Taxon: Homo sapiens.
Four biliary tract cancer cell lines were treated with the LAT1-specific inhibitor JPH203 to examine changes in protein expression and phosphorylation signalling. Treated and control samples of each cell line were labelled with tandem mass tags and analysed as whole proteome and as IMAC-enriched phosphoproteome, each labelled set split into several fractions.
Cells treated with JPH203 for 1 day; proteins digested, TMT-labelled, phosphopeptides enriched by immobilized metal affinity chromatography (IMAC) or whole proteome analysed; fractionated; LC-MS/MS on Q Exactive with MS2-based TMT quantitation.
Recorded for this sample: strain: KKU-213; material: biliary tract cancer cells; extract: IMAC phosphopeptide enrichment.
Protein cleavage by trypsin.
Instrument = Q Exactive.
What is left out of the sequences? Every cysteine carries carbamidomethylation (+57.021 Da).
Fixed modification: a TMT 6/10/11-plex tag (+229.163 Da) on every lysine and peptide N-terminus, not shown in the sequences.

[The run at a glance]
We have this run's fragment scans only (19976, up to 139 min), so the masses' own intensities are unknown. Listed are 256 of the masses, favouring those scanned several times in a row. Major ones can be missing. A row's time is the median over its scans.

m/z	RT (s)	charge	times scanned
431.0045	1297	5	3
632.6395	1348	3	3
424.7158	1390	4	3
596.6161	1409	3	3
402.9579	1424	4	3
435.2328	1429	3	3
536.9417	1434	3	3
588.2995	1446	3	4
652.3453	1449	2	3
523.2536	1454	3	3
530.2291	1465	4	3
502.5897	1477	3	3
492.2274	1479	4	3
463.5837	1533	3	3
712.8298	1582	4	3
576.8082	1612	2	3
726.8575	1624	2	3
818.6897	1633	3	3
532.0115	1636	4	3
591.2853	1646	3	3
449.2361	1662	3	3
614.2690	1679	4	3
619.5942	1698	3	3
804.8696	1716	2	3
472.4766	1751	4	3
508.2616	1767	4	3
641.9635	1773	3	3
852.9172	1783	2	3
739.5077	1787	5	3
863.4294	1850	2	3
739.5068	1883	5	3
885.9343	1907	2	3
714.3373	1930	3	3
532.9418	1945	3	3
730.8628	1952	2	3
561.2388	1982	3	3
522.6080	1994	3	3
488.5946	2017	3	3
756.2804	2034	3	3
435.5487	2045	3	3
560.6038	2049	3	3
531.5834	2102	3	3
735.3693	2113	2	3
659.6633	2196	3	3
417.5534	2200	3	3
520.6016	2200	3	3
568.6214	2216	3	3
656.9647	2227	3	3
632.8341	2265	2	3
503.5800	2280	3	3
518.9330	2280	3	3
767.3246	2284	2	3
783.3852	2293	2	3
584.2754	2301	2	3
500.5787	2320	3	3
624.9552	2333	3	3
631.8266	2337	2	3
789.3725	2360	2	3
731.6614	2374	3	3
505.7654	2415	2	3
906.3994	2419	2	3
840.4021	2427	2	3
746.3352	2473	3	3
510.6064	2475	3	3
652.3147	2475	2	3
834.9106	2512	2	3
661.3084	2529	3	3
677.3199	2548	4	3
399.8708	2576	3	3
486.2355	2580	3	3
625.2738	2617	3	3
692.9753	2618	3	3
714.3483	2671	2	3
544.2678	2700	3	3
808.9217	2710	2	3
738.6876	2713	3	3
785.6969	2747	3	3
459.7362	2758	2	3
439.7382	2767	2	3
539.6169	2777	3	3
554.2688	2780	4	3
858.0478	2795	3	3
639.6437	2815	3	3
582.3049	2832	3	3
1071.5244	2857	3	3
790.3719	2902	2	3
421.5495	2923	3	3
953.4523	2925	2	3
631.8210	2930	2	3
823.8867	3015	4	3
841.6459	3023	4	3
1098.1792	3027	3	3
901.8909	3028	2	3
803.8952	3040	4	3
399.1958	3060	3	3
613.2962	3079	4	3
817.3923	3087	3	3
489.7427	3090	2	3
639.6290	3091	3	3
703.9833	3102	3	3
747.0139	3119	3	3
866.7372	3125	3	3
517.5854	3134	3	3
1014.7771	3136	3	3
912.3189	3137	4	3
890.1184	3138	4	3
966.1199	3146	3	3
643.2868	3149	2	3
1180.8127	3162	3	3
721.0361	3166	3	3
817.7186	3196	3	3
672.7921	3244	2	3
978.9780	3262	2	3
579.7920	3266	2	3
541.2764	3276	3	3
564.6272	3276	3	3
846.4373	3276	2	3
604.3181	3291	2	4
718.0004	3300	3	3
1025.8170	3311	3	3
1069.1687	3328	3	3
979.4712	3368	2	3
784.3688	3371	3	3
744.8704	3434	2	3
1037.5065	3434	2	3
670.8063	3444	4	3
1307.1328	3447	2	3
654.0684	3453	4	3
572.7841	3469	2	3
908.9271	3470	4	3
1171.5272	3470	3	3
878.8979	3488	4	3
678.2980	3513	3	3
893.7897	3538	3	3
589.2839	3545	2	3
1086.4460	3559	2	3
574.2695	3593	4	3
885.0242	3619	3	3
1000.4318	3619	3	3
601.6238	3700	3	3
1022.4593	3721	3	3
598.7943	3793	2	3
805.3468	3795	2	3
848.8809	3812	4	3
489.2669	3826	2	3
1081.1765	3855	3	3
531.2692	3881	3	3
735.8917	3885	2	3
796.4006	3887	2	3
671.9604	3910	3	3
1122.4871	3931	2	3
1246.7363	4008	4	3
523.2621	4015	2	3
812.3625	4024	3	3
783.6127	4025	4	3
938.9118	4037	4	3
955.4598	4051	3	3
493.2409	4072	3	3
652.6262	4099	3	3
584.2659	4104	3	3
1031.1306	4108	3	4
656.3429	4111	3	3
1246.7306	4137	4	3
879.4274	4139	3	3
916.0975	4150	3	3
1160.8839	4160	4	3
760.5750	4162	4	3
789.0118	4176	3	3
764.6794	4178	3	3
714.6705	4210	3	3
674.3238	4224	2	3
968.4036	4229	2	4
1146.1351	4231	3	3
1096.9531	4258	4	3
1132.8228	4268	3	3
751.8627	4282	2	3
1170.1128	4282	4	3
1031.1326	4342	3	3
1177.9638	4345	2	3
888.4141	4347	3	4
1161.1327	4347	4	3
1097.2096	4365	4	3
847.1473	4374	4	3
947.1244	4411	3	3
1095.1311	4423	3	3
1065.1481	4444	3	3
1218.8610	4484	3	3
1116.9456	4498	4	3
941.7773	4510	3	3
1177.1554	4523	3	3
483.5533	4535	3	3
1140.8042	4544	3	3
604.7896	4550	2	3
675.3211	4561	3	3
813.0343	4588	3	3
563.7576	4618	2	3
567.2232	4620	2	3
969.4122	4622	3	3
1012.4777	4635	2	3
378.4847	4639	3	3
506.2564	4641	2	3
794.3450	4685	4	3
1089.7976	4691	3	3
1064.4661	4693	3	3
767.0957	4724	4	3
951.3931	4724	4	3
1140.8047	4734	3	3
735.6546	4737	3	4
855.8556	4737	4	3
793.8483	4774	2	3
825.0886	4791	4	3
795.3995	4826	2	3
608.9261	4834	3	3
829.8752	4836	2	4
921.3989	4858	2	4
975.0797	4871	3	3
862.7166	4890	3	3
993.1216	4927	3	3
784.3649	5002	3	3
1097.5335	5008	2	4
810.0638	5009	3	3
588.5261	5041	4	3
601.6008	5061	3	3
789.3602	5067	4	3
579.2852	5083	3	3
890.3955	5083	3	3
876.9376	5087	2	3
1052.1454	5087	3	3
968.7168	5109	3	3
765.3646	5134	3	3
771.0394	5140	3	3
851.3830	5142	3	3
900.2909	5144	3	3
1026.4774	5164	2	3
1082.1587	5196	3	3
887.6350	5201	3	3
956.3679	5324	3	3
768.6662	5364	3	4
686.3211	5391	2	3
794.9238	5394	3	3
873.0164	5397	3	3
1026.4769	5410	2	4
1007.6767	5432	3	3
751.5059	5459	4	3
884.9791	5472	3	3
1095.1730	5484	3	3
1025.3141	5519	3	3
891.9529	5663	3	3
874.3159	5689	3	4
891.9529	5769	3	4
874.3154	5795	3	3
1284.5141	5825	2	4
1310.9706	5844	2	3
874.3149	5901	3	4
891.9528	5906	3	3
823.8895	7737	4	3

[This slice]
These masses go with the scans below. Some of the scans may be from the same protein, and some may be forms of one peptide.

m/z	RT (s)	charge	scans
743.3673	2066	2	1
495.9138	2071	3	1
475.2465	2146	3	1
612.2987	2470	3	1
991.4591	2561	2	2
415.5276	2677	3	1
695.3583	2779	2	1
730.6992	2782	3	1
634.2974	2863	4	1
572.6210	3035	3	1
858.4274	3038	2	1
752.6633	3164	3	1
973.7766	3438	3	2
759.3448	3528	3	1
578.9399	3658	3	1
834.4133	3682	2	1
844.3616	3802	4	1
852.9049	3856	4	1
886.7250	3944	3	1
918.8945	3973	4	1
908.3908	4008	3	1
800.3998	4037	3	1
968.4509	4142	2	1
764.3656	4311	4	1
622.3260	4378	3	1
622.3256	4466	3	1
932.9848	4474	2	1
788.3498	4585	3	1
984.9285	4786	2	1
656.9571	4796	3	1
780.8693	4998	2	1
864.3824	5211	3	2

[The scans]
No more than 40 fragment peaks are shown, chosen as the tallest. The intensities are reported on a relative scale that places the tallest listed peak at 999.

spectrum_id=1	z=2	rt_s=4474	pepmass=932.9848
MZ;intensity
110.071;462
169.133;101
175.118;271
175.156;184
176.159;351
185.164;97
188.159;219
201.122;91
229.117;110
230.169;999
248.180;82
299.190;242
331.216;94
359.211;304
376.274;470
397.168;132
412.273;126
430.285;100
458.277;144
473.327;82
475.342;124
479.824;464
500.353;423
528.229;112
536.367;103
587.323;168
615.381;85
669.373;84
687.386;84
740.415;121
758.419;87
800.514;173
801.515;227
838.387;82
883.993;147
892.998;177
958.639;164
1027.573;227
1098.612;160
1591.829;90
Peak labels: y1 +R (175.118), y4 +LVI (500.353), y5 +D (615.381), y9 (1027.573), y10 +A (1098.612), b1 +S(+79.97) (397.168), b5 (838.387), b2-98 (412.273), b4-98 (669.373), b5-98 (740.415), parent-98^2 (883.993), internal PVSED (528.229), whole tag (230.169)
Call: S(+79.97)IQEAPVSEDLVIR (confident, 99%)

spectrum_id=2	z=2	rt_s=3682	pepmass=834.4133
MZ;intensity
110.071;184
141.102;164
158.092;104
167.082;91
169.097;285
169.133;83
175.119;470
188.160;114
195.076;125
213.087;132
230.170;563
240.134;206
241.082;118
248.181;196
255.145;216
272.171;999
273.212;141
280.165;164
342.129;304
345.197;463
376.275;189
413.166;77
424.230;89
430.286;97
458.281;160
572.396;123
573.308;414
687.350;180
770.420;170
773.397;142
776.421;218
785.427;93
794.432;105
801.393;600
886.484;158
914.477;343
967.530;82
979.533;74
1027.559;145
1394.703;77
Peak labels: y1 +R (175.119), y2 +P (272.171), b1 +D (345.197), b2 +I (458.281), b3 +D (573.308), b4 +N (687.350), b5 +N (801.393), b6 +L (914.477), b7 +I (1027.559), y1-17 (158.092), y2-17 (255.145), a2 (430.286), a5 (773.397), a6 (886.484), parent-98^2 (785.427), whole tag (230.170)
Call: DIDNNLITST(+79.97)PR (leaning, 75%); or DIDNNLITS(+79.97)TPR (doubtful, 15%); or DIDNNLIT(+79.97)STPR (doubtful, 5%)

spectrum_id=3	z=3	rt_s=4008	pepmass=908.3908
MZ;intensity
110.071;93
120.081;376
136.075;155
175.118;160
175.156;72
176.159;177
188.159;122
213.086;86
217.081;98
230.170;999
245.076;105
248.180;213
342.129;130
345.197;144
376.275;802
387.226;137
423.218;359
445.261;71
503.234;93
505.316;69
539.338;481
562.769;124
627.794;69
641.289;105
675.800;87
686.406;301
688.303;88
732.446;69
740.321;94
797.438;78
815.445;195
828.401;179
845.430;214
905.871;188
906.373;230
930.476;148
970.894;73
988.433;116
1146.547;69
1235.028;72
Peak labels: y1 +K (376.275), y2 +Y (539.338), y3 +F (686.406), y4 +E (815.445), y5 +D (930.476), y7 +SE (1146.547), b2 +TN (445.261), b5 +RED (845.430), b5^2 (423.218), b6^2 +C (503.234), b8^2 +FE (641.289), y4-18 (797.438), b5-17 (828.401), b6-17 (988.433), b9-98^2 (675.800), b10-98^2 (740.321), b13-98^2 (905.871), internal ES (217.081), internal ED (245.076), immonium F (120.081), immonium Y (136.075), whole tag (230.170), b13-98^2 iso1 (906.373)
Call: TNREDCFES(+79.97)ESEDEFYK (confident, 99%)

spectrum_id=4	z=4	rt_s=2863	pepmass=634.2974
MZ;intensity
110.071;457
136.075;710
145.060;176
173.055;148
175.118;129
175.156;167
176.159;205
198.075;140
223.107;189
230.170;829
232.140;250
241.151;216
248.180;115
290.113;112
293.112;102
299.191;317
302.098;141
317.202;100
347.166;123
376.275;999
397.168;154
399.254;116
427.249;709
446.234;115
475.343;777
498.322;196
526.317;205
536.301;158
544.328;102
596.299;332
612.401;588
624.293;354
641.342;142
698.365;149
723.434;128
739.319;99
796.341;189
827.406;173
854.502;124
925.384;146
Peak labels: y1 +K (376.275), y2 +V (475.343), y3 +H (612.401), y5 +NQ (854.502), b1 +S(+79.97) (397.168), b3 +QV (624.293), b4 +N(+0.98) (739.319), b5 +G (796.341), b6 +E (925.384), y4-17 (723.434), b2-98 (427.249), b3-98 (526.317), b4-98 (641.342), b5-98 (698.365), b6-98 (827.406), a3 (596.299), internal GS (145.060), internal N(+0.98)G (173.055), internal YE (293.112), internal N(+0.98)GE (302.098), immonium H (110.071), immonium Y (136.075), whole tag (230.170)
Call: S(+79.97)QVN(+0.98)GEAGSYEM(+15.99)TNQHVK (fairly confident, 90%)

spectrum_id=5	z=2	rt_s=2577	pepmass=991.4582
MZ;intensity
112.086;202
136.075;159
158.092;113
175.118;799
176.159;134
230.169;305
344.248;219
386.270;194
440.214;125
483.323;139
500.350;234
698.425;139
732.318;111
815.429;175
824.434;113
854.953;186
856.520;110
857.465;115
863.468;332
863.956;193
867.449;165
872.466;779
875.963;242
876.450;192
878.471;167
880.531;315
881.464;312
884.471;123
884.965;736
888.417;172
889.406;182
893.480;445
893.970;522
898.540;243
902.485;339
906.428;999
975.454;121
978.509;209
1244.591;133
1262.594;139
Peak labels: y1 +R (175.118), y8 (906.428), b1 +R (386.270), y1-17 (158.092), y8-18 (888.417), y8-17 (889.406), y9-98 (975.454), b4-98 (698.425), b6-98 (978.509), internal PPSSA (440.214), immonium R-17 (112.086), immonium Y (136.075), whole tag (230.169)
Call: RRSS(+79.97)LS(+79.97)PPSSAYER (tentative, 40%); or RRS(+79.97)SLS(+79.97)PPSSAYER (tentative, 40%)

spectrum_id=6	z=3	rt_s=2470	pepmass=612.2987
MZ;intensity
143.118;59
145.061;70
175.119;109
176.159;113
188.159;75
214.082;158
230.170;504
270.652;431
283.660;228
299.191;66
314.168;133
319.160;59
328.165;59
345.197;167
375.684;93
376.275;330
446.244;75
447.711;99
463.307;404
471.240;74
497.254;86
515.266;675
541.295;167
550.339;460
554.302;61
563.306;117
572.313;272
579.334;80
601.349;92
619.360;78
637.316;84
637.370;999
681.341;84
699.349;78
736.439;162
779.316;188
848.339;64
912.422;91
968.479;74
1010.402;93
Peak labels: y1 +K (376.275), y2 +S (463.307), y3 +S (550.339), y4 +S (637.370), y5 +V (736.439), b1 +D (345.197), b2 +T (446.244), y4-18 (619.360), b3-98 (515.266), b5-98 (699.349), b5-18 (779.316), b8-18 (1010.402), internal SG (145.061), whole tag (230.170)
Call: DTS(+79.97)PSSGSAVSSSK (fairly confident, 95%)

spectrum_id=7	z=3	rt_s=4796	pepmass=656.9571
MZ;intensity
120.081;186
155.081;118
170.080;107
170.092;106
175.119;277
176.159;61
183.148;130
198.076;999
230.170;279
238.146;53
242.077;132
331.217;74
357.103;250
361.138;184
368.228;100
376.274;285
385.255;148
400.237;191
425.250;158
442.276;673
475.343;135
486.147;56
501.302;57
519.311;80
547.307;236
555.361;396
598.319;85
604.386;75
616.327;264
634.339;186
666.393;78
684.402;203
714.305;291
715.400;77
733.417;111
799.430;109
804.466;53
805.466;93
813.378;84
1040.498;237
Peak labels: y1 +R (175.119), y3 +PI (385.255), y4 +G (442.276), y5 +L (555.361), y6 +E (684.402), y7 +D (799.430), b1 +T (331.217), y3-17 (368.228), y4-17 (425.250), y6-18 (666.393), y10-98 (1040.498), b2-98 (400.237), b3-98 (547.307), b4-98 (634.339), b4-18 (714.305), b5-18 (813.378), internal GP (155.081), immonium F (120.081), whole tag (230.170)
Call: TS(+79.97)FSVGS(+79.97)DDELGPIR (fairly confident, 95%)

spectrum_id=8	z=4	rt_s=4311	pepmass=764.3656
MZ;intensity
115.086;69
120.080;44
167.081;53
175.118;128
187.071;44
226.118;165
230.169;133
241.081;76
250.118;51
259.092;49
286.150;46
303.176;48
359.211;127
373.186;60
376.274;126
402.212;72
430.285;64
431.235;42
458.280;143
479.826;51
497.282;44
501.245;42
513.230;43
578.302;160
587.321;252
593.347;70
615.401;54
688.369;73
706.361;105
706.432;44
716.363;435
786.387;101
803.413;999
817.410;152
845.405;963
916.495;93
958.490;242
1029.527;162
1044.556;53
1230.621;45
Peak labels: y1 +R (175.118), y2 +Q (303.176), y3 +Q (431.235), y4 +F (578.302), y5 +Q (706.361), y6 +P (803.413), y6^2 (402.212), y7 +I (916.495), y8 +Q (1044.556), y10 +GE (1230.621), b1 +E (359.211), b2 +V (458.280), b3 +E (587.321), b4 +E (716.363), b5 +E (845.405), b6 +L (958.490), b7 +A (1029.527), y2-17 (286.150), y6-17 (786.387), a2 (430.285), a4 (688.369), a5 (817.410), internal GE (187.071), internal PQ (226.118), internal EE-18 (241.081), internal EE (259.092), internal PQF (373.186), internal PQFQ (501.245), internal PTGEQ (513.230), immonium F (120.080), whole tag (230.169)
Call: EVEEELATSGGQS(+79.97)PTGEQIPQFQQR (leaning, 65%); or EVEEELATS(+79.97)GGQSPTGEQIPQFQQR (doubtful, 15%); or EVEEELATSGGQSPT(+79.97)GEQIPQFQQR (doubtful, 10%); or EVEEELAT(+79.97)SGGQSPTGEQIPQFQQR (doubtful, 5%)

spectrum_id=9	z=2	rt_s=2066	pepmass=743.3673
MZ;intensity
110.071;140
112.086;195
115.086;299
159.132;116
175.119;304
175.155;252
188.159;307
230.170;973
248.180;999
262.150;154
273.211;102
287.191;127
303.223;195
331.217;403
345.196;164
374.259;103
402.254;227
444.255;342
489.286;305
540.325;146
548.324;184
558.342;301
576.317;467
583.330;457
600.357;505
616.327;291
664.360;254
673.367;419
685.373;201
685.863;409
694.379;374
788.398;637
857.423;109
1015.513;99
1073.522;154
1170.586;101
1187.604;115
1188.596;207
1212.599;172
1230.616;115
Peak labels: y1 +R (175.119), y2 +S (262.150), b1 +T (331.217), b2 +A (402.254), b3 +S (489.286), b4 +S (576.317), b5 +P (673.367), b6 +D (788.398), y5-98 (600.357), b7-98 (857.423), a1 (303.223), a2 (374.259), a4 (548.324), parent-98^2 (694.379), immonium R-17 (112.086), whole tag (230.170)
Call: TASSPDS(+79.97)LRSR (fairly confident, 85%); or TASSPDSLRS(+79.97)R (doubtful, 15%)

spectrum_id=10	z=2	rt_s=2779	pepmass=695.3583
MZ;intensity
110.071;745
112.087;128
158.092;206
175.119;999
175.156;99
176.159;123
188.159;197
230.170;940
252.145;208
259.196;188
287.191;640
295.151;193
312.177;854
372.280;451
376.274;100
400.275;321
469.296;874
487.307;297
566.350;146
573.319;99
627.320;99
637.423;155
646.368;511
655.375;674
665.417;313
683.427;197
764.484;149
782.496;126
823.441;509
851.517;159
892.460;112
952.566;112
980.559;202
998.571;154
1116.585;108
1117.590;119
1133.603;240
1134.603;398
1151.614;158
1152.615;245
Peak labels: y1 +R (175.119), y2 +H (312.177), y5 +VSE (627.320), y7 +PV (823.441), b1 +G (287.191), b2 +I (400.275), y1-17 (158.092), y2-17 (295.151), y8-98 (892.460), b3-98 (469.296), b4-98 (566.350), b5-98 (665.417), b6-98 (764.484), b7-98 (851.517), b8-98 (980.559), a1 (259.196), a2 (372.280), parent-98^2 (646.368), immonium H (110.071), immonium R-17 (112.087), whole tag (230.170)
Call: GIS(+79.97)PVVSEHR (confident, 99%)

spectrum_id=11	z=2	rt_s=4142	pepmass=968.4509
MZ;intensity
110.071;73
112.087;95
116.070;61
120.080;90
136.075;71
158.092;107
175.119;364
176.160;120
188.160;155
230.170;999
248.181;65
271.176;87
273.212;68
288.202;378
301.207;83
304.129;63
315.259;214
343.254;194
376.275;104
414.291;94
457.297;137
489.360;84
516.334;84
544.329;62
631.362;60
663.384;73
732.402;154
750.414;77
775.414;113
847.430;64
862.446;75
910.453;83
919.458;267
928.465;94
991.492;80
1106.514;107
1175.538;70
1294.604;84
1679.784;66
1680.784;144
Peak labels: y1 +R (175.119), y2 +I (288.202), y5 +FVE (663.384), b1 +L (343.254), b2 +N (457.297), b3 +S (544.329), b4 +S (631.362), b6 +GS (775.414), b7 +S (862.446), b8 +E (991.492), b9 +D (1106.514), y1-17 (158.092), y2-17 (271.176), y6-98 (732.402), y7-98 (847.430), b10-98 (1175.538), a1 (315.259), a3 (516.334), parent-98^2 (919.458), immonium R-17 (112.087), immonium F (120.080), whole tag (230.170)
Call: LNSSGSSEDS(+79.97)FVEIR (confident, 99%)

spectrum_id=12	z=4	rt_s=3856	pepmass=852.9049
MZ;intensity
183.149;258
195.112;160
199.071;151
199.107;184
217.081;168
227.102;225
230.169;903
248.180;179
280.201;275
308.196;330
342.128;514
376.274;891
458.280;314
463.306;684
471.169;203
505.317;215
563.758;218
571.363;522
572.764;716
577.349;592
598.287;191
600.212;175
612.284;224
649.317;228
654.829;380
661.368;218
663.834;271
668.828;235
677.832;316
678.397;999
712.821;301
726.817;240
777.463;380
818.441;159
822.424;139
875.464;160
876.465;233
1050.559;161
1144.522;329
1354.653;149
Peak labels: y1 +K (376.274), y2 +S (463.306), y3 +N (577.349), y4 +T (678.397), y5 +V (777.463), y8 +GSE (1050.559), y10^2 +EE (654.829), b10^2 (726.817), y4-17 (661.368), b8-98 (1144.522), b8-98^2 (572.764), b10-98 (1354.653), b10-98^2 (677.832), internal PP (195.112), internal SE-18 (199.071), internal PE-28 (199.107), internal SE (217.081), internal PE (227.102), internal PLP (308.196), internal PED (342.128), internal PEDE (471.169), internal PEDEE (600.212), internal PPLPED (649.317), whole tag (230.169)
Call: ERECS(+79.97)PSSPLPPLPEDEEGSEVTNSK (tentative, 55%); or ERECSPSS(+79.97)PLPPLPEDEEGSEVTNSK (doubtful, 25%); or ERECSPS(+79.97)SPLPPLPEDEEGSEVTNSK (doubtful, 10%)

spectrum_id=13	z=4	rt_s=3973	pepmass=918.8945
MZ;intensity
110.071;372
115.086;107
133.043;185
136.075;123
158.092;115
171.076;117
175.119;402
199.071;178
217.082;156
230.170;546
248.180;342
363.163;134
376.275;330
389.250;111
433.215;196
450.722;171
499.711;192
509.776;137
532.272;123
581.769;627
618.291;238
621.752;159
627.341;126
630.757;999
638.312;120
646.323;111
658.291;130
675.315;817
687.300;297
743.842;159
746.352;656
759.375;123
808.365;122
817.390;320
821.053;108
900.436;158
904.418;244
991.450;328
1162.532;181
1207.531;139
Peak labels: y1 +R (175.119), y4 +GNS (433.215), y6 +GQ (618.291), y7 +G (675.315), y8 +A (746.352), y9 +A (817.390), y10 +S (904.418), y11 +S (991.450), y13 +SE (1207.531), b4^2 (363.163), b7^2 +ASD (499.711), b9^2 +FD (630.757), b10^2 +L (687.300), b11^2 +L (743.842), b12^2 +E (808.365), y1-17 (158.092), y7-17 (658.291), b4-98 (627.341), b7-98 (900.436), b7-98^2 (450.722), b9-98 (1162.532), b9-98^2 (581.769), b9-18^2 (621.752), b10-98^2 (638.312), b12-98^2 (759.375), internal DT-18 (199.071), internal DT (217.082), immonium C(cam) (133.043), whole tag (230.170)
Call: RGS(+79.97)DASDFDLLETQSACSDTSESSAAGGQGNSR (fairly confident, 85%)

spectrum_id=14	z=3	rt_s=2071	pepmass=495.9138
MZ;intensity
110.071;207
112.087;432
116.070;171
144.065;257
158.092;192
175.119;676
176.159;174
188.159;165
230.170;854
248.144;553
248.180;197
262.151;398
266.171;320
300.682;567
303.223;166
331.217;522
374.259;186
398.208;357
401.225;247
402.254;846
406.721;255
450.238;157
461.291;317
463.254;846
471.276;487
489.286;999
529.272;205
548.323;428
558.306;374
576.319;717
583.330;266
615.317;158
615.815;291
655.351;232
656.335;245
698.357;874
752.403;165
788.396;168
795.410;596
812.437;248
The same neutral mass as scan 9, in a different charge state and at about the same time. Recurring here: that scan's b1, b2, b3, b4, b6, y1 and y2.
Peak labels: y1 +R (175.119), y2 +S (262.151), y4^2 +LR (266.171), b1 +T (331.217), b2 +A (402.254), b3 +S (489.286), b4 +S (576.319), b6 +PD (788.396), y1-17 (158.092), y3-17 (401.225), y5-98^2 (300.682), y7-98 (812.437), y7-98^2 (406.721), y8-98^2 (450.238), y10-98^2 (529.272), b3-18 (471.276), b4-18 (558.306), a1 (303.223), a2 (374.259), a3 (461.291), a4 (548.323), parent-98^3 (463.254), immonium R-17 (112.087), whole tag (230.170)
Call: TASSPDS(+79.97)LRSR (confident, 98%)

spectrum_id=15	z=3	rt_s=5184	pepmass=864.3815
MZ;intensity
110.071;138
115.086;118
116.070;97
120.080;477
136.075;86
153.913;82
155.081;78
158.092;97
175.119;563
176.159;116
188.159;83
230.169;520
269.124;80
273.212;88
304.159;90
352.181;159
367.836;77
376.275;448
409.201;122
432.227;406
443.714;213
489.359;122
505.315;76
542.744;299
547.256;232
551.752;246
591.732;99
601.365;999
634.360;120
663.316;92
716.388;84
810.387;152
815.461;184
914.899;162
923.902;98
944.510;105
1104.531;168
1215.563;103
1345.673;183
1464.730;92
Peak labels: y1 +R (175.119), y2 +E (304.159), y5 +ALL (601.365), y6 +D (716.388), y7 +V (815.461), y8 +E (944.510), y9 +C (1104.531), y11 +IQ (1345.673), y1-17 (158.092), y10-17 (1215.563), b6-98^2 (443.714), whole tag (230.169)
Call: S(+79.97)N(+0.98)DRNSM(+15.99)DIQCEVDALLER (tentative, 40%); or S(+79.97)NDRN(+0.98)SM(+15.99)DIQCEVDALLER (tentative, 40%); or S(+79.97)NDRNSM(+15.99)DIQCEVDALLER isolated at M+1 (doubtful, 5%)

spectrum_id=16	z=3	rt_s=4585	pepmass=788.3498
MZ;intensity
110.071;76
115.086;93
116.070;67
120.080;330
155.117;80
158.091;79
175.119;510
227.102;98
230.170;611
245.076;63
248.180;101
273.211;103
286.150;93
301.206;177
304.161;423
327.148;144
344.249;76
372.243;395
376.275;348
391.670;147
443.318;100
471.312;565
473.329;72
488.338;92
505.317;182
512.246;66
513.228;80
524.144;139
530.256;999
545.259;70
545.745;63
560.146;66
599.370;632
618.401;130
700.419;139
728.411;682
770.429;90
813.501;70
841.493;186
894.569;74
Peak labels: y1 +R (175.119), y2 +E (304.161), b1 +A (301.206), b4 +QLG (599.370), b5 +E (728.411), y1-17 (158.091), y2-18 (286.150), a1 (273.211), a5 (700.419), whole tag (230.170)
Call: AQLGEQRS(+79.97)EQQDS(+79.97)GRER (leaning, 75%)

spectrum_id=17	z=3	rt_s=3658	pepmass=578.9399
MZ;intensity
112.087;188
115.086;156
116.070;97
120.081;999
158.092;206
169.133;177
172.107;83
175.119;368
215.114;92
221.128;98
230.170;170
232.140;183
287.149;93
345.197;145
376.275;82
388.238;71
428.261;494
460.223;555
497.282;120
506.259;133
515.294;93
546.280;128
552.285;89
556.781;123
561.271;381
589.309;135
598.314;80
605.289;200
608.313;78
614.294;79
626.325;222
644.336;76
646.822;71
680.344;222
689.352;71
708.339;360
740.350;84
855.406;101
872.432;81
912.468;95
Peak labels: y1 +R (175.119), y2 +G (232.140), y4 +PV (428.261), y5 +S (515.294), y6 +E (644.336), b1 +D (345.197), b2 +N(+0.98) (460.223), y1-17 (158.092), y2-17 (215.114), y5-18 (497.282), y6-18 (626.325), y10-98^2 (589.309), y11-98^2 (646.822), b8-98^2 (605.289), parent-98^3 (546.280), immonium R-17 (112.087), immonium F (120.081), whole tag (230.170)
Call: DN(+0.98)T(+79.97)FFRESPVGR (fairly confident, 90%)

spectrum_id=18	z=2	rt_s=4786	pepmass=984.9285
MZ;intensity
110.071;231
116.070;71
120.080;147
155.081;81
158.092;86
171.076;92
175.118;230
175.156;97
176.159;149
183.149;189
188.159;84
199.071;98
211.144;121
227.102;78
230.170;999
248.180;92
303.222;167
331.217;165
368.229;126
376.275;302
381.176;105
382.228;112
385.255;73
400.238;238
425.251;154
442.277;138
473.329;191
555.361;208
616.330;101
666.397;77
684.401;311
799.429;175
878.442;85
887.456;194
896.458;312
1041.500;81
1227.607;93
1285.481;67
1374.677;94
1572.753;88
Peak labels: y1 +R (175.118), y3 +PI (385.255), y4 +G (442.277), y5 +L (555.361), y6 +E (684.401), y7 +D (799.429), b1 +T (331.217), y1-17 (158.092), y3-17 (368.229), y4-17 (425.251), y6-18 (666.397), b2-98 (400.238), a1 (303.222), internal GP (155.081), internal PI-28 (183.149), internal PI (211.144), immonium F (120.080), whole tag (230.170)
Call: TS(+79.97)FS(+79.97)VGSDDELGPIR (tentative, 50%); or TS(+79.97)FSVGS(+79.97)DDELGPIR (doubtful, 35%); or TSFS(+79.97)VGS(+79.97)DDELGPIR (doubtful, 15%)

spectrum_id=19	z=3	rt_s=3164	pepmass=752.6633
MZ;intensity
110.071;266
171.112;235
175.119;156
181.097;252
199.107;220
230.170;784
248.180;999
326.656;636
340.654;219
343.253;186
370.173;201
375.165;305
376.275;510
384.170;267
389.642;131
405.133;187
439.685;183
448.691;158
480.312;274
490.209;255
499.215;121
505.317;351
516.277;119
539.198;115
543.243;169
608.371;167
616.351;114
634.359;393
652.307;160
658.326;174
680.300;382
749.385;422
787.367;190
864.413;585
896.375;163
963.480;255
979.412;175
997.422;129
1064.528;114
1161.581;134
Peak labels: no ion series assigned
Call: unassigned

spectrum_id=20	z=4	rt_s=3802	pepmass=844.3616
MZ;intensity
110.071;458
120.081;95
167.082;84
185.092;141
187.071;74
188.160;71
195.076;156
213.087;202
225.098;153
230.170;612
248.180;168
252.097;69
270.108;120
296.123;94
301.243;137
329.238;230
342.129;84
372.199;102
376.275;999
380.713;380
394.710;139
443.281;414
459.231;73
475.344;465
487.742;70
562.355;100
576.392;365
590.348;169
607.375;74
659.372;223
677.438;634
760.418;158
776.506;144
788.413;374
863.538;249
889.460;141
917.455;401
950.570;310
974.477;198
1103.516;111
Peak labels: y1 +K (376.275), y2 +V (475.344), y3 +T (576.392), y4 +T (677.438), y5 +V (776.506), y6 +S (863.538), y7 +S (950.570), b1 +V (329.238), b2 +N (443.281), b3 +F (590.348), b4-98 (659.372), b5-98 (788.413), b6-98 (917.455), b7-98 (974.477), b8-98 (1103.516), a1 (301.243), a3 (562.355), internal EG (187.071), internal SH (225.098), immonium H (110.071), immonium F (120.081), whole tag (230.170)
Call: VNFS(+79.97)EEGETEEDDQDS(+79.97)SHSSVTTVK (tentative, 40%); or VNFS(+79.97)EEGET(+79.97)EEDDQDSSHSSVTTVK (doubtful, 30%); or VNFS(+79.97)EEGETEEDDQDSS(+79.97)HSSVTTVK (doubtful, 30%)

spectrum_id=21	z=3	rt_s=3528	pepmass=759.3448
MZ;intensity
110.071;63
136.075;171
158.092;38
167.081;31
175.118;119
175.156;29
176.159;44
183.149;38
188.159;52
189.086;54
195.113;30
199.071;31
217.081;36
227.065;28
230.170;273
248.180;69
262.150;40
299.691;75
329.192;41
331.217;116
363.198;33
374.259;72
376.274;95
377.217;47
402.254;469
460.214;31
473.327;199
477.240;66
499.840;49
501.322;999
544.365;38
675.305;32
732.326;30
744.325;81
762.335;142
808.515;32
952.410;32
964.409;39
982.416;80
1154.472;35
Peak labels: y1 +R (175.118), y2 +S (262.150), y3 +T (363.198), y4 +N (477.240), b1 +T (331.217), b2 +A (402.254), b3 +V (501.322), b6 +PPL (808.515), y1-17 (158.092), y4-17 (460.214), y6-98 (675.305), y7-98 (762.335), y9-98 (982.416), y11-98 (1154.472), y18-18^2 (964.409), a2 (374.259), a3 (473.327), internal TS (189.086), internal PP (195.113), internal SE-18 (199.071), internal SE (217.081), immonium Y (136.075), whole tag (230.170)
Call: TAVPPLSEGDGYSS(+79.97)ENTSR (leaning, 75%); or TAVPPLSEGDGYS(+79.97)SENTSR (doubtful, 25%)

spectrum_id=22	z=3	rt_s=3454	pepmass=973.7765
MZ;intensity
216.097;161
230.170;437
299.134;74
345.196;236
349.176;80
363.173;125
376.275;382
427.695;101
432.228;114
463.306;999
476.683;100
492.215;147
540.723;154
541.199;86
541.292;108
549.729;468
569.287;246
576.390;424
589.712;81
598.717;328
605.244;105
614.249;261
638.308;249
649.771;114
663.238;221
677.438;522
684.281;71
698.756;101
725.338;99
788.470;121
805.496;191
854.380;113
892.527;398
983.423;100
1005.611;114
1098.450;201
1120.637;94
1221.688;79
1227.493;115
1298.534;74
Peak labels: y1 +K (376.275), y2 +S (463.306), y3 +I (576.390), y4 +T (677.438), y5 +Q (805.496), y6 +S (892.527), y7 +L (1005.611), y8 +D (1120.637), y9 +T (1221.688), b1 +D (345.196), b2 +S (432.228), b3 +H (569.287), b6^2 +S(+79.97)SE (476.683), b7^2 +E (541.199), b8^2 +D (598.717), b9^2 +E (663.238), b10^2 +A (698.756), y5-17 (788.470), b4-98 (638.308), b5-98 (725.338), b5-98^2 (363.173), b6-98 (854.380), b6-98^2 (427.695), b7-98 (983.423), b7-98^2 (492.215), b8-98 (1098.450), b8-98^2 (549.729), b8-18^2 (589.712), b9-98 (1227.493), b9-98^2 (614.249), b10-98 (1298.534), b10-98^2 (649.771), a3 (541.292), internal SQ (216.097), whole tag (230.170)
Call: DSHS(+79.97)SEEDEASSQTDLSQTISK (leaning, 65%); or DSHSS(+79.97)EEDEASSQTDLSQTISK (doubtful, 30%)

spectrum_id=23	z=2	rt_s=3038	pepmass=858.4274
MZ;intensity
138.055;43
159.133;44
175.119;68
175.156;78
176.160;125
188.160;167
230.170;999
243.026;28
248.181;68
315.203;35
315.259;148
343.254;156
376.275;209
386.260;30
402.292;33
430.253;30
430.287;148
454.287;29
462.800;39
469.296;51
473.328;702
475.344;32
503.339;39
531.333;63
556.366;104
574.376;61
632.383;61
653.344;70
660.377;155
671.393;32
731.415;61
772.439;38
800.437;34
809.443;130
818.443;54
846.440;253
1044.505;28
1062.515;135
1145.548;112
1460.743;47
Peak labels: y1 +K (376.275), y2 +P (473.328), b1 +L (343.254), b2 +S (430.287), b3 +T (531.333), b4 +E (660.377), b5 +A (731.415), b6 +D (846.440), b8 +TD (1062.515), y3-98 (556.366), y4-98 (671.393), y5-98 (772.439), b8-18 (1044.505), b9-98 (1145.548), a1 (315.259), a2 (402.292), a3 (503.339), a4 (632.383), a6 (818.443), parent-98^2 (809.443), whole tag (230.170)
Call: LSTEADTDT(+79.97)PK (fairly confident, 90%); or LSTEADT(+79.97)DTPK (doubtful, 10%)

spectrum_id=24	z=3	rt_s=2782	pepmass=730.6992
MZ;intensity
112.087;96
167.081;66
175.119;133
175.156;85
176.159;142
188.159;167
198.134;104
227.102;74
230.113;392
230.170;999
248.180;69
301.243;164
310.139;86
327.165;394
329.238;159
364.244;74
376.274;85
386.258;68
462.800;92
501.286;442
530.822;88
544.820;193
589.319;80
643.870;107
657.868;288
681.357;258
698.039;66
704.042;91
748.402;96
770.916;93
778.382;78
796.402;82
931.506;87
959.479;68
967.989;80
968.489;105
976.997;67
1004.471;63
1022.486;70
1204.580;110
Peak labels: y2 +PN (230.113), y3 +P (327.165), b1 +V (329.238), b2 +G (386.258), b3 +D (501.286), b6^2 +TEK (544.820), b8^2 +PE (657.868), b10^2 +PE (770.916), y3-17 (310.139), y7-98 (778.382), y9-98 (1004.471), a1 (301.243), parent-98^3 (698.039), internal PE (227.102), immonium R-17 (112.087), whole tag (230.170)
Call: VGDTEKPEPERS(+79.97)PPN (confident, 99%)

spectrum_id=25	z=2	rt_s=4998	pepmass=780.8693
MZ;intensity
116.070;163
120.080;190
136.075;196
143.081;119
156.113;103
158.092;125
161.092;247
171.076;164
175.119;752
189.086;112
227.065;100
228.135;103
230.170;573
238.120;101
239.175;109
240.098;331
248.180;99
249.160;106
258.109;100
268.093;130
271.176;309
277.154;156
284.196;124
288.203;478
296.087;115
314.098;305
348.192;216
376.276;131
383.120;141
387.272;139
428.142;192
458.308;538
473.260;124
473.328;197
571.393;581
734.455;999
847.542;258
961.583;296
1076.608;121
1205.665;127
Peak labels: no ion series assigned
Call: unassigned

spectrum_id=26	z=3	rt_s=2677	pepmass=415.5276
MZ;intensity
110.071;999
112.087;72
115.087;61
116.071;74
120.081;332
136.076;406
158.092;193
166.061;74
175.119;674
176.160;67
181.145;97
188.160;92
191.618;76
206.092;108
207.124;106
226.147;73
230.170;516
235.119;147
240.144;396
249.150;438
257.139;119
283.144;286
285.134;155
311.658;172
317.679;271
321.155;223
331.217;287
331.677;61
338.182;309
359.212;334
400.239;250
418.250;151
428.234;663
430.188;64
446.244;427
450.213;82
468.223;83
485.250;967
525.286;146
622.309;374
Peak labels: y1 +R (175.119), y2 +Y (338.182), y3 +F (485.250), y4 +H (622.309), y4^2 (311.658), b1 +E (359.212), y1-17 (158.092), y2-17 (321.155), y3-17 (468.223), b2-98 (428.234), b3-98 (525.286), b4-98^2 (331.677), a1 (331.217), internal PH-28 (207.124), internal PH (235.119), internal HF-28 (257.139), internal HF (285.134), immonium H (110.071), immonium R-17 (112.087), immonium F (120.081), immonium Y (136.076), whole tag (230.170)
Call: ES(+79.97)PHFYR (confident, 99%)

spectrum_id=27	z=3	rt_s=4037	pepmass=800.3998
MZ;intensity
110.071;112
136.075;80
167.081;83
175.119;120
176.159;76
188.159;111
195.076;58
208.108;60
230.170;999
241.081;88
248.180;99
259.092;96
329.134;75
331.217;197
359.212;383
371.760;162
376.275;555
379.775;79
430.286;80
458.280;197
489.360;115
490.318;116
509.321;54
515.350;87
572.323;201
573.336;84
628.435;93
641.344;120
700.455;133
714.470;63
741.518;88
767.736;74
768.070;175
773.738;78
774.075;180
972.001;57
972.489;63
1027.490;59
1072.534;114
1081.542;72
Peak labels: y1 +K (376.275), y4^2 +LLR (379.775), y7^2 +EEE (573.336), b1 +E (359.212), b2 +V (458.280), b3 +N (572.323), y2-17 (515.350), y3-17 (628.435), y4-17 (741.518), y14-98^2 (972.001), b4-98 (641.344), b7-98 (1027.490), a1 (331.217), a2 (430.286), parent-98^3 (767.736), internal EE-18 (241.081), internal EE (259.092), whole tag (230.170), parent-98^3 iso1 (768.070)
Call: EVNS(+79.97)QEEEEEELLRK (confident, 99%)

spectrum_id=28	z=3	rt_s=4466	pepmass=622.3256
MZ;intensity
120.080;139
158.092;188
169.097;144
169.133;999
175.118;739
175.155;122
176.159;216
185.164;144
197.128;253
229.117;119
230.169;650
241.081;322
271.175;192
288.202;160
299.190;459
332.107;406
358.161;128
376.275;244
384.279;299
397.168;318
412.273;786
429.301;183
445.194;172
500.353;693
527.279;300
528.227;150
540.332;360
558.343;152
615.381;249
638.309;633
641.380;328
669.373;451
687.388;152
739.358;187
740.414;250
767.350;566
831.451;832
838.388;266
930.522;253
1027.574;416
The same neutral mass as scan 1, at another charge and at about the same time. Recurring here: that scan's b1, b5, y1, y4, y5 and y9.
Peak labels: y1 +R (175.118), y2 +I (288.202), y4 +LV (500.353), y5 +D (615.381), y7 +SE (831.451), y8 +V (930.522), y9 +P (1027.574), b1 +S(+79.97) (397.168), b3 +IQ (638.309), b4 +E (767.350), b5 +A (838.388), y1-17 (158.092), y2-17 (271.175), y5-18^2 (299.190), b2-98 (412.273), b3-98 (540.332), b4-98 (669.373), b5-98 (740.414), a4 (739.358), internal AP (169.097), internal PV-28 (169.133), internal PV (197.128), internal DL (229.117), internal SED (332.107), internal EDL (358.161), internal SEDL (445.194), internal PVSED (528.227), whole tag (230.169)
Call: S(+79.97)IQEAPVSEDLVIR (confident, 99%)

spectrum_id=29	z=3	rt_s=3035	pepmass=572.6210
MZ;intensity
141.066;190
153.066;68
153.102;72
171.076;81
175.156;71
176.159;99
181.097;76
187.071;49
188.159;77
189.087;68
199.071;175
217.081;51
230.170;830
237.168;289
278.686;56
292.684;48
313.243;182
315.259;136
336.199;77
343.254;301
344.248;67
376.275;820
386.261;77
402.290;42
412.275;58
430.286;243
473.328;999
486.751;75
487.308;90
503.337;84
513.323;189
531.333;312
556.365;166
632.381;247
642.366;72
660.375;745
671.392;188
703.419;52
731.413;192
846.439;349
Same neutral mass as scan 23, in a different charge state and at about the same time. Shared peaks include scan 23's b1, b2, b3, b4, b5, b6, y1 and y2.
Peak labels: y1 +K (376.275), y2 +P (473.328), y2^2 (237.168), b1 +L (343.254), b2 +S (430.286), b3 +T (531.333), b4 +E (660.375), b5 +A (731.413), b6 +D (846.439), y3-98 (556.365), y3-98^2 (278.686), y4-98 (671.392), y4-98^2 (336.199), b2-18 (412.275), b3-18 (513.323), b4-18 (642.366), a1 (315.259), a2 (402.290), a3 (503.337), a4 (632.381), a5 (703.419), internal ST-18 (171.076), internal AD (187.071), internal ST (189.087), internal DT-18 (199.071), internal DT (217.081), whole tag (230.170)
Call: LSTEADTDT(+79.97)PK (confident, 99%)

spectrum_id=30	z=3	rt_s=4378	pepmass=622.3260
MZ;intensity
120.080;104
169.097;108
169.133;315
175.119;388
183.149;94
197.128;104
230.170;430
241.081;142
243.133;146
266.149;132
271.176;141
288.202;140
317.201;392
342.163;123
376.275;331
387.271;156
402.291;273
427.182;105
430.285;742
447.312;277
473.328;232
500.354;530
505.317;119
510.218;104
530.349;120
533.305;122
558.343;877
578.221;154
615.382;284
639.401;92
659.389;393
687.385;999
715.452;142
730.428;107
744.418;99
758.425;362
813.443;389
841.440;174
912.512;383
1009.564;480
The same neutral mass as scan 1, at another charge, but 2 min earlier. A modification may sit on another residue here, which would move the fragments between the two sites. Shared peaks include that scan's y1, y4 and y5.
Peak labels: y1 +R (175.119), y2 +I (288.202), y3 +V (387.271), y4 +L (500.354), y5 +D (615.382), y6 +E (744.418), b1 +S (317.201), b2 +I (430.285), b3 +Q (558.343), b4 +E (687.385), b5 +A (758.425), y2-17 (271.176), y7-98 (813.443), y8-98 (912.512), y9-98 (1009.564), a2 (402.291), a3 (530.349), a4 (659.389), a5 (730.428), internal AP (169.097), internal PV-28 (169.133), internal PV (197.128), whole tag (230.170)
Call: SIQEAPVS(+79.97)EDLVIR (confident, 99%)

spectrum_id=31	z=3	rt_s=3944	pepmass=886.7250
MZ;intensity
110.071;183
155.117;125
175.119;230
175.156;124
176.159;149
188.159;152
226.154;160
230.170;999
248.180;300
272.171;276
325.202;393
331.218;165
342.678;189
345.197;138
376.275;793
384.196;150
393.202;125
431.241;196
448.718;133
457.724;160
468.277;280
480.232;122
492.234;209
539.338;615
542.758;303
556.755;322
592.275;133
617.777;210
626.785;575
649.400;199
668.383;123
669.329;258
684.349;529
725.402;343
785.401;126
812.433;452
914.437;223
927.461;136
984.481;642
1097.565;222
Peak labels: y1 +K (376.275), y2 +Y (539.338), y3 +E (668.383), y4 +G (725.402), y5 +S (812.433), y6 +D (927.461), y7 +G (984.481), y8 +L (1097.565), b1 +T (331.218), b2 +H (468.277), b4 +TD (684.349), b4^2 (342.678), b5 +T (785.401), b5^2 (393.202), b6 +E (914.437), b6^2 (457.724), b5-18^2 (384.196), b6-18^2 (448.718), b7-98^2 (492.234), b8-98^2 (556.755), b9-98^2 (592.275), immonium H (110.071), whole tag (230.170)
Call: THTDTES(+79.97)EAS(+79.97)ILGDSGEYK (confident, 99%)

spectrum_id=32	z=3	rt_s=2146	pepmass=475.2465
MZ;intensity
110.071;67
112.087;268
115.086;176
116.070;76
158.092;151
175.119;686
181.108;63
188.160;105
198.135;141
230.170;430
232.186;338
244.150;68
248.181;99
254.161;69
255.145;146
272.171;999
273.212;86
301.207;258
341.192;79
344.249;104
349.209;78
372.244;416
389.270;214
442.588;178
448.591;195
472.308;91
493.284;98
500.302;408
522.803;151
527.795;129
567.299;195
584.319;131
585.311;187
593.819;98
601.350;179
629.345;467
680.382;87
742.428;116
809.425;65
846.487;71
Peak labels: y1 +R (175.119), y2 +P (272.171), b1 +A (301.207), b2 +A (372.244), b3 +Q (500.302), b4 +E (629.345), b5 +L (742.428), b7^2 +SR (493.284), y1-17 (158.092), y2-18 (254.161), y2-17 (255.145), y3-98 (341.192), y6-98^2 (349.209), b8-98^2 (527.795), a1 (273.212), a2 (344.249), a3 (472.308), a4 (601.350), parent-98^3 (442.588), immonium R-17 (112.087), whole tag (230.170)
Call: AAQELSRS(+79.97)PR (confident, 99%)

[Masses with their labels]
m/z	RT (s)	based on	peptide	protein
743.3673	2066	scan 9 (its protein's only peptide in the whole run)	TASSPDS(+79.97)LRSR (site uncertain)	PLXNA1 (or a close relative) (rests on one peptide)
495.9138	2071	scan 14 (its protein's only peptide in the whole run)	TASSPDS(+79.97)LRSR	PLXNA1 (or a close relative) (rests on one peptide)
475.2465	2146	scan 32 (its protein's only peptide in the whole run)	AAQELSRS(+79.97)PR	TULP4 (rests on one peptide)
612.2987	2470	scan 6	DTS(+79.97)PSSGSAVSSSK	PPHLN1
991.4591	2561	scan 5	RRSS(+79.97)LS(+79.97)PPSSAYER (site uncertain)	SETD2
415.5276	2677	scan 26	ES(+79.97)PHFYR	JPH1
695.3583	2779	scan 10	GIS(+79.97)PVVSEHR	ATXN2
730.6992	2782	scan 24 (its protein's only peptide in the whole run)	VGDTEKPEPERS(+79.97)PPN	C9orf78 (rests on one peptide)
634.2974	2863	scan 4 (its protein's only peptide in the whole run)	S(+79.97)QVN(+0.98)GEAGSYEM(+15.99)TNQHVK	CTDSPL2 (rests on one peptide)
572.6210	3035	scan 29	LSTEADTDT(+79.97)PK	SETD2
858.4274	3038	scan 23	LSTEADTDT(+79.97)PK (site uncertain)	SETD2
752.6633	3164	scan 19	unknown	-
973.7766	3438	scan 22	DSHS(+79.97)SEEDEASSQTDLSQTISK (site uncertain)	TOR1AIP1
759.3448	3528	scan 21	TAVPPLSEGDGYSS(+79.97)ENTSR (site uncertain)	SETD2
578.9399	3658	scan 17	DN(+0.98)T(+79.97)FFRESPVGR	PPHLN1
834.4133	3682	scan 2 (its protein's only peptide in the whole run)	DIDNNLITST(+79.97)PR (site uncertain)	CTDSPL2 (rests on one peptide)
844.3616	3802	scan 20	VNFS(+79.97)EEGETEEDDQDS(+79.97)SHSSVTTVK (site uncertain)	TOR1AIP1
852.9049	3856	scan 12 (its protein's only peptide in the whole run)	ERECS(+79.97)PSSPLPPLPEDEEGSEVTNSK (site uncertain)	LIN37 (rests on one peptide)
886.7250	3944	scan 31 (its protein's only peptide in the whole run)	THTDTES(+79.97)EAS(+79.97)ILGDSGEYK	PTRH2 (rests on one peptide)
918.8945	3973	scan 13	RGS(+79.97)DASDFDLLETQSACSDTSESSAAGGQGNSR	MACF1
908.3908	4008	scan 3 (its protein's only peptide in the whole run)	TNREDCFES(+79.97)ESEDEFYK	GPRASP2 (rests on one peptide)
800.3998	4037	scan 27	EVNS(+79.97)QEEEEEELLRK	UIMC1
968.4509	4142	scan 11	LNSSGSSEDS(+79.97)FVEIR	OPTN
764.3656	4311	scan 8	EVEEELATSGGQS(+79.97)PTGEQIPQFQQR (site uncertain)	MACF1
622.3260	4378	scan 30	SIQEAPVS(+79.97)EDLVIR	TOR1AIP1
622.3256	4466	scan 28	S(+79.97)IQEAPVSEDLVIR	TOR1AIP1
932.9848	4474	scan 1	S(+79.97)IQEAPVSEDLVIR	TOR1AIP1
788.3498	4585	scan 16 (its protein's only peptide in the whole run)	AQLGEQRS(+79.97)EQQDS(+79.97)GRER (uncertain)	BICDL2, if the peptide is right (rests on one peptide)
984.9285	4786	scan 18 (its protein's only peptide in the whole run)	TS(+79.97)FS(+79.97)VGSDDELGPIR (site uncertain)	ARHGAP35 (rests on one peptide)
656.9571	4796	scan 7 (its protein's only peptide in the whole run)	TS(+79.97)FSVGS(+79.97)DDELGPIR	ARHGAP35 (rests on one peptide)
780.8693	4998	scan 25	unknown	-
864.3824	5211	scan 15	S(+79.97)N(+0.98)DRNSM(+15.99)DIQCEVDALLER (uncertain)	KIF23 (or a close relative)

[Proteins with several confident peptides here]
- Scans 1, 20, 22, 28 and 30: 3 peptides of Torsin-1A-interacting protein 1 (TOR1AIP1, Q5JTV8). These scans cover residues 153-174, 179-192 and 212-236 of its 583 residues.
- Scans 2 and 4: 2 peptides of CTD small phosphatase-like protein 2 (CTDSPL2, Q05D32). These scans cover residues 77-88 and 104-121 of its 466 residues.
- Scans 5, 21, 23 and 29: 3 peptides of Histone-lysine N-methyltransferase SETD2 (SETD2, Q9BYW2). These scans cover residues 1832-1850, 1864-1874 and 2077-2090 of its 2564 residues.
- Scans 6 and 17: 2 peptides of Periphilin-1 (PPHLN1, Q8NEY8). These scans cover residues 126-137 and 203-216 of its 458 residues.
- Scans 8 and 13: 2 peptides of Microtubule-actin cross-linking factor 1, isoforms 6/7 (MACF1, O94854). These scans cover residues 1707-1731 and 3455-3487 of its 3515 residues.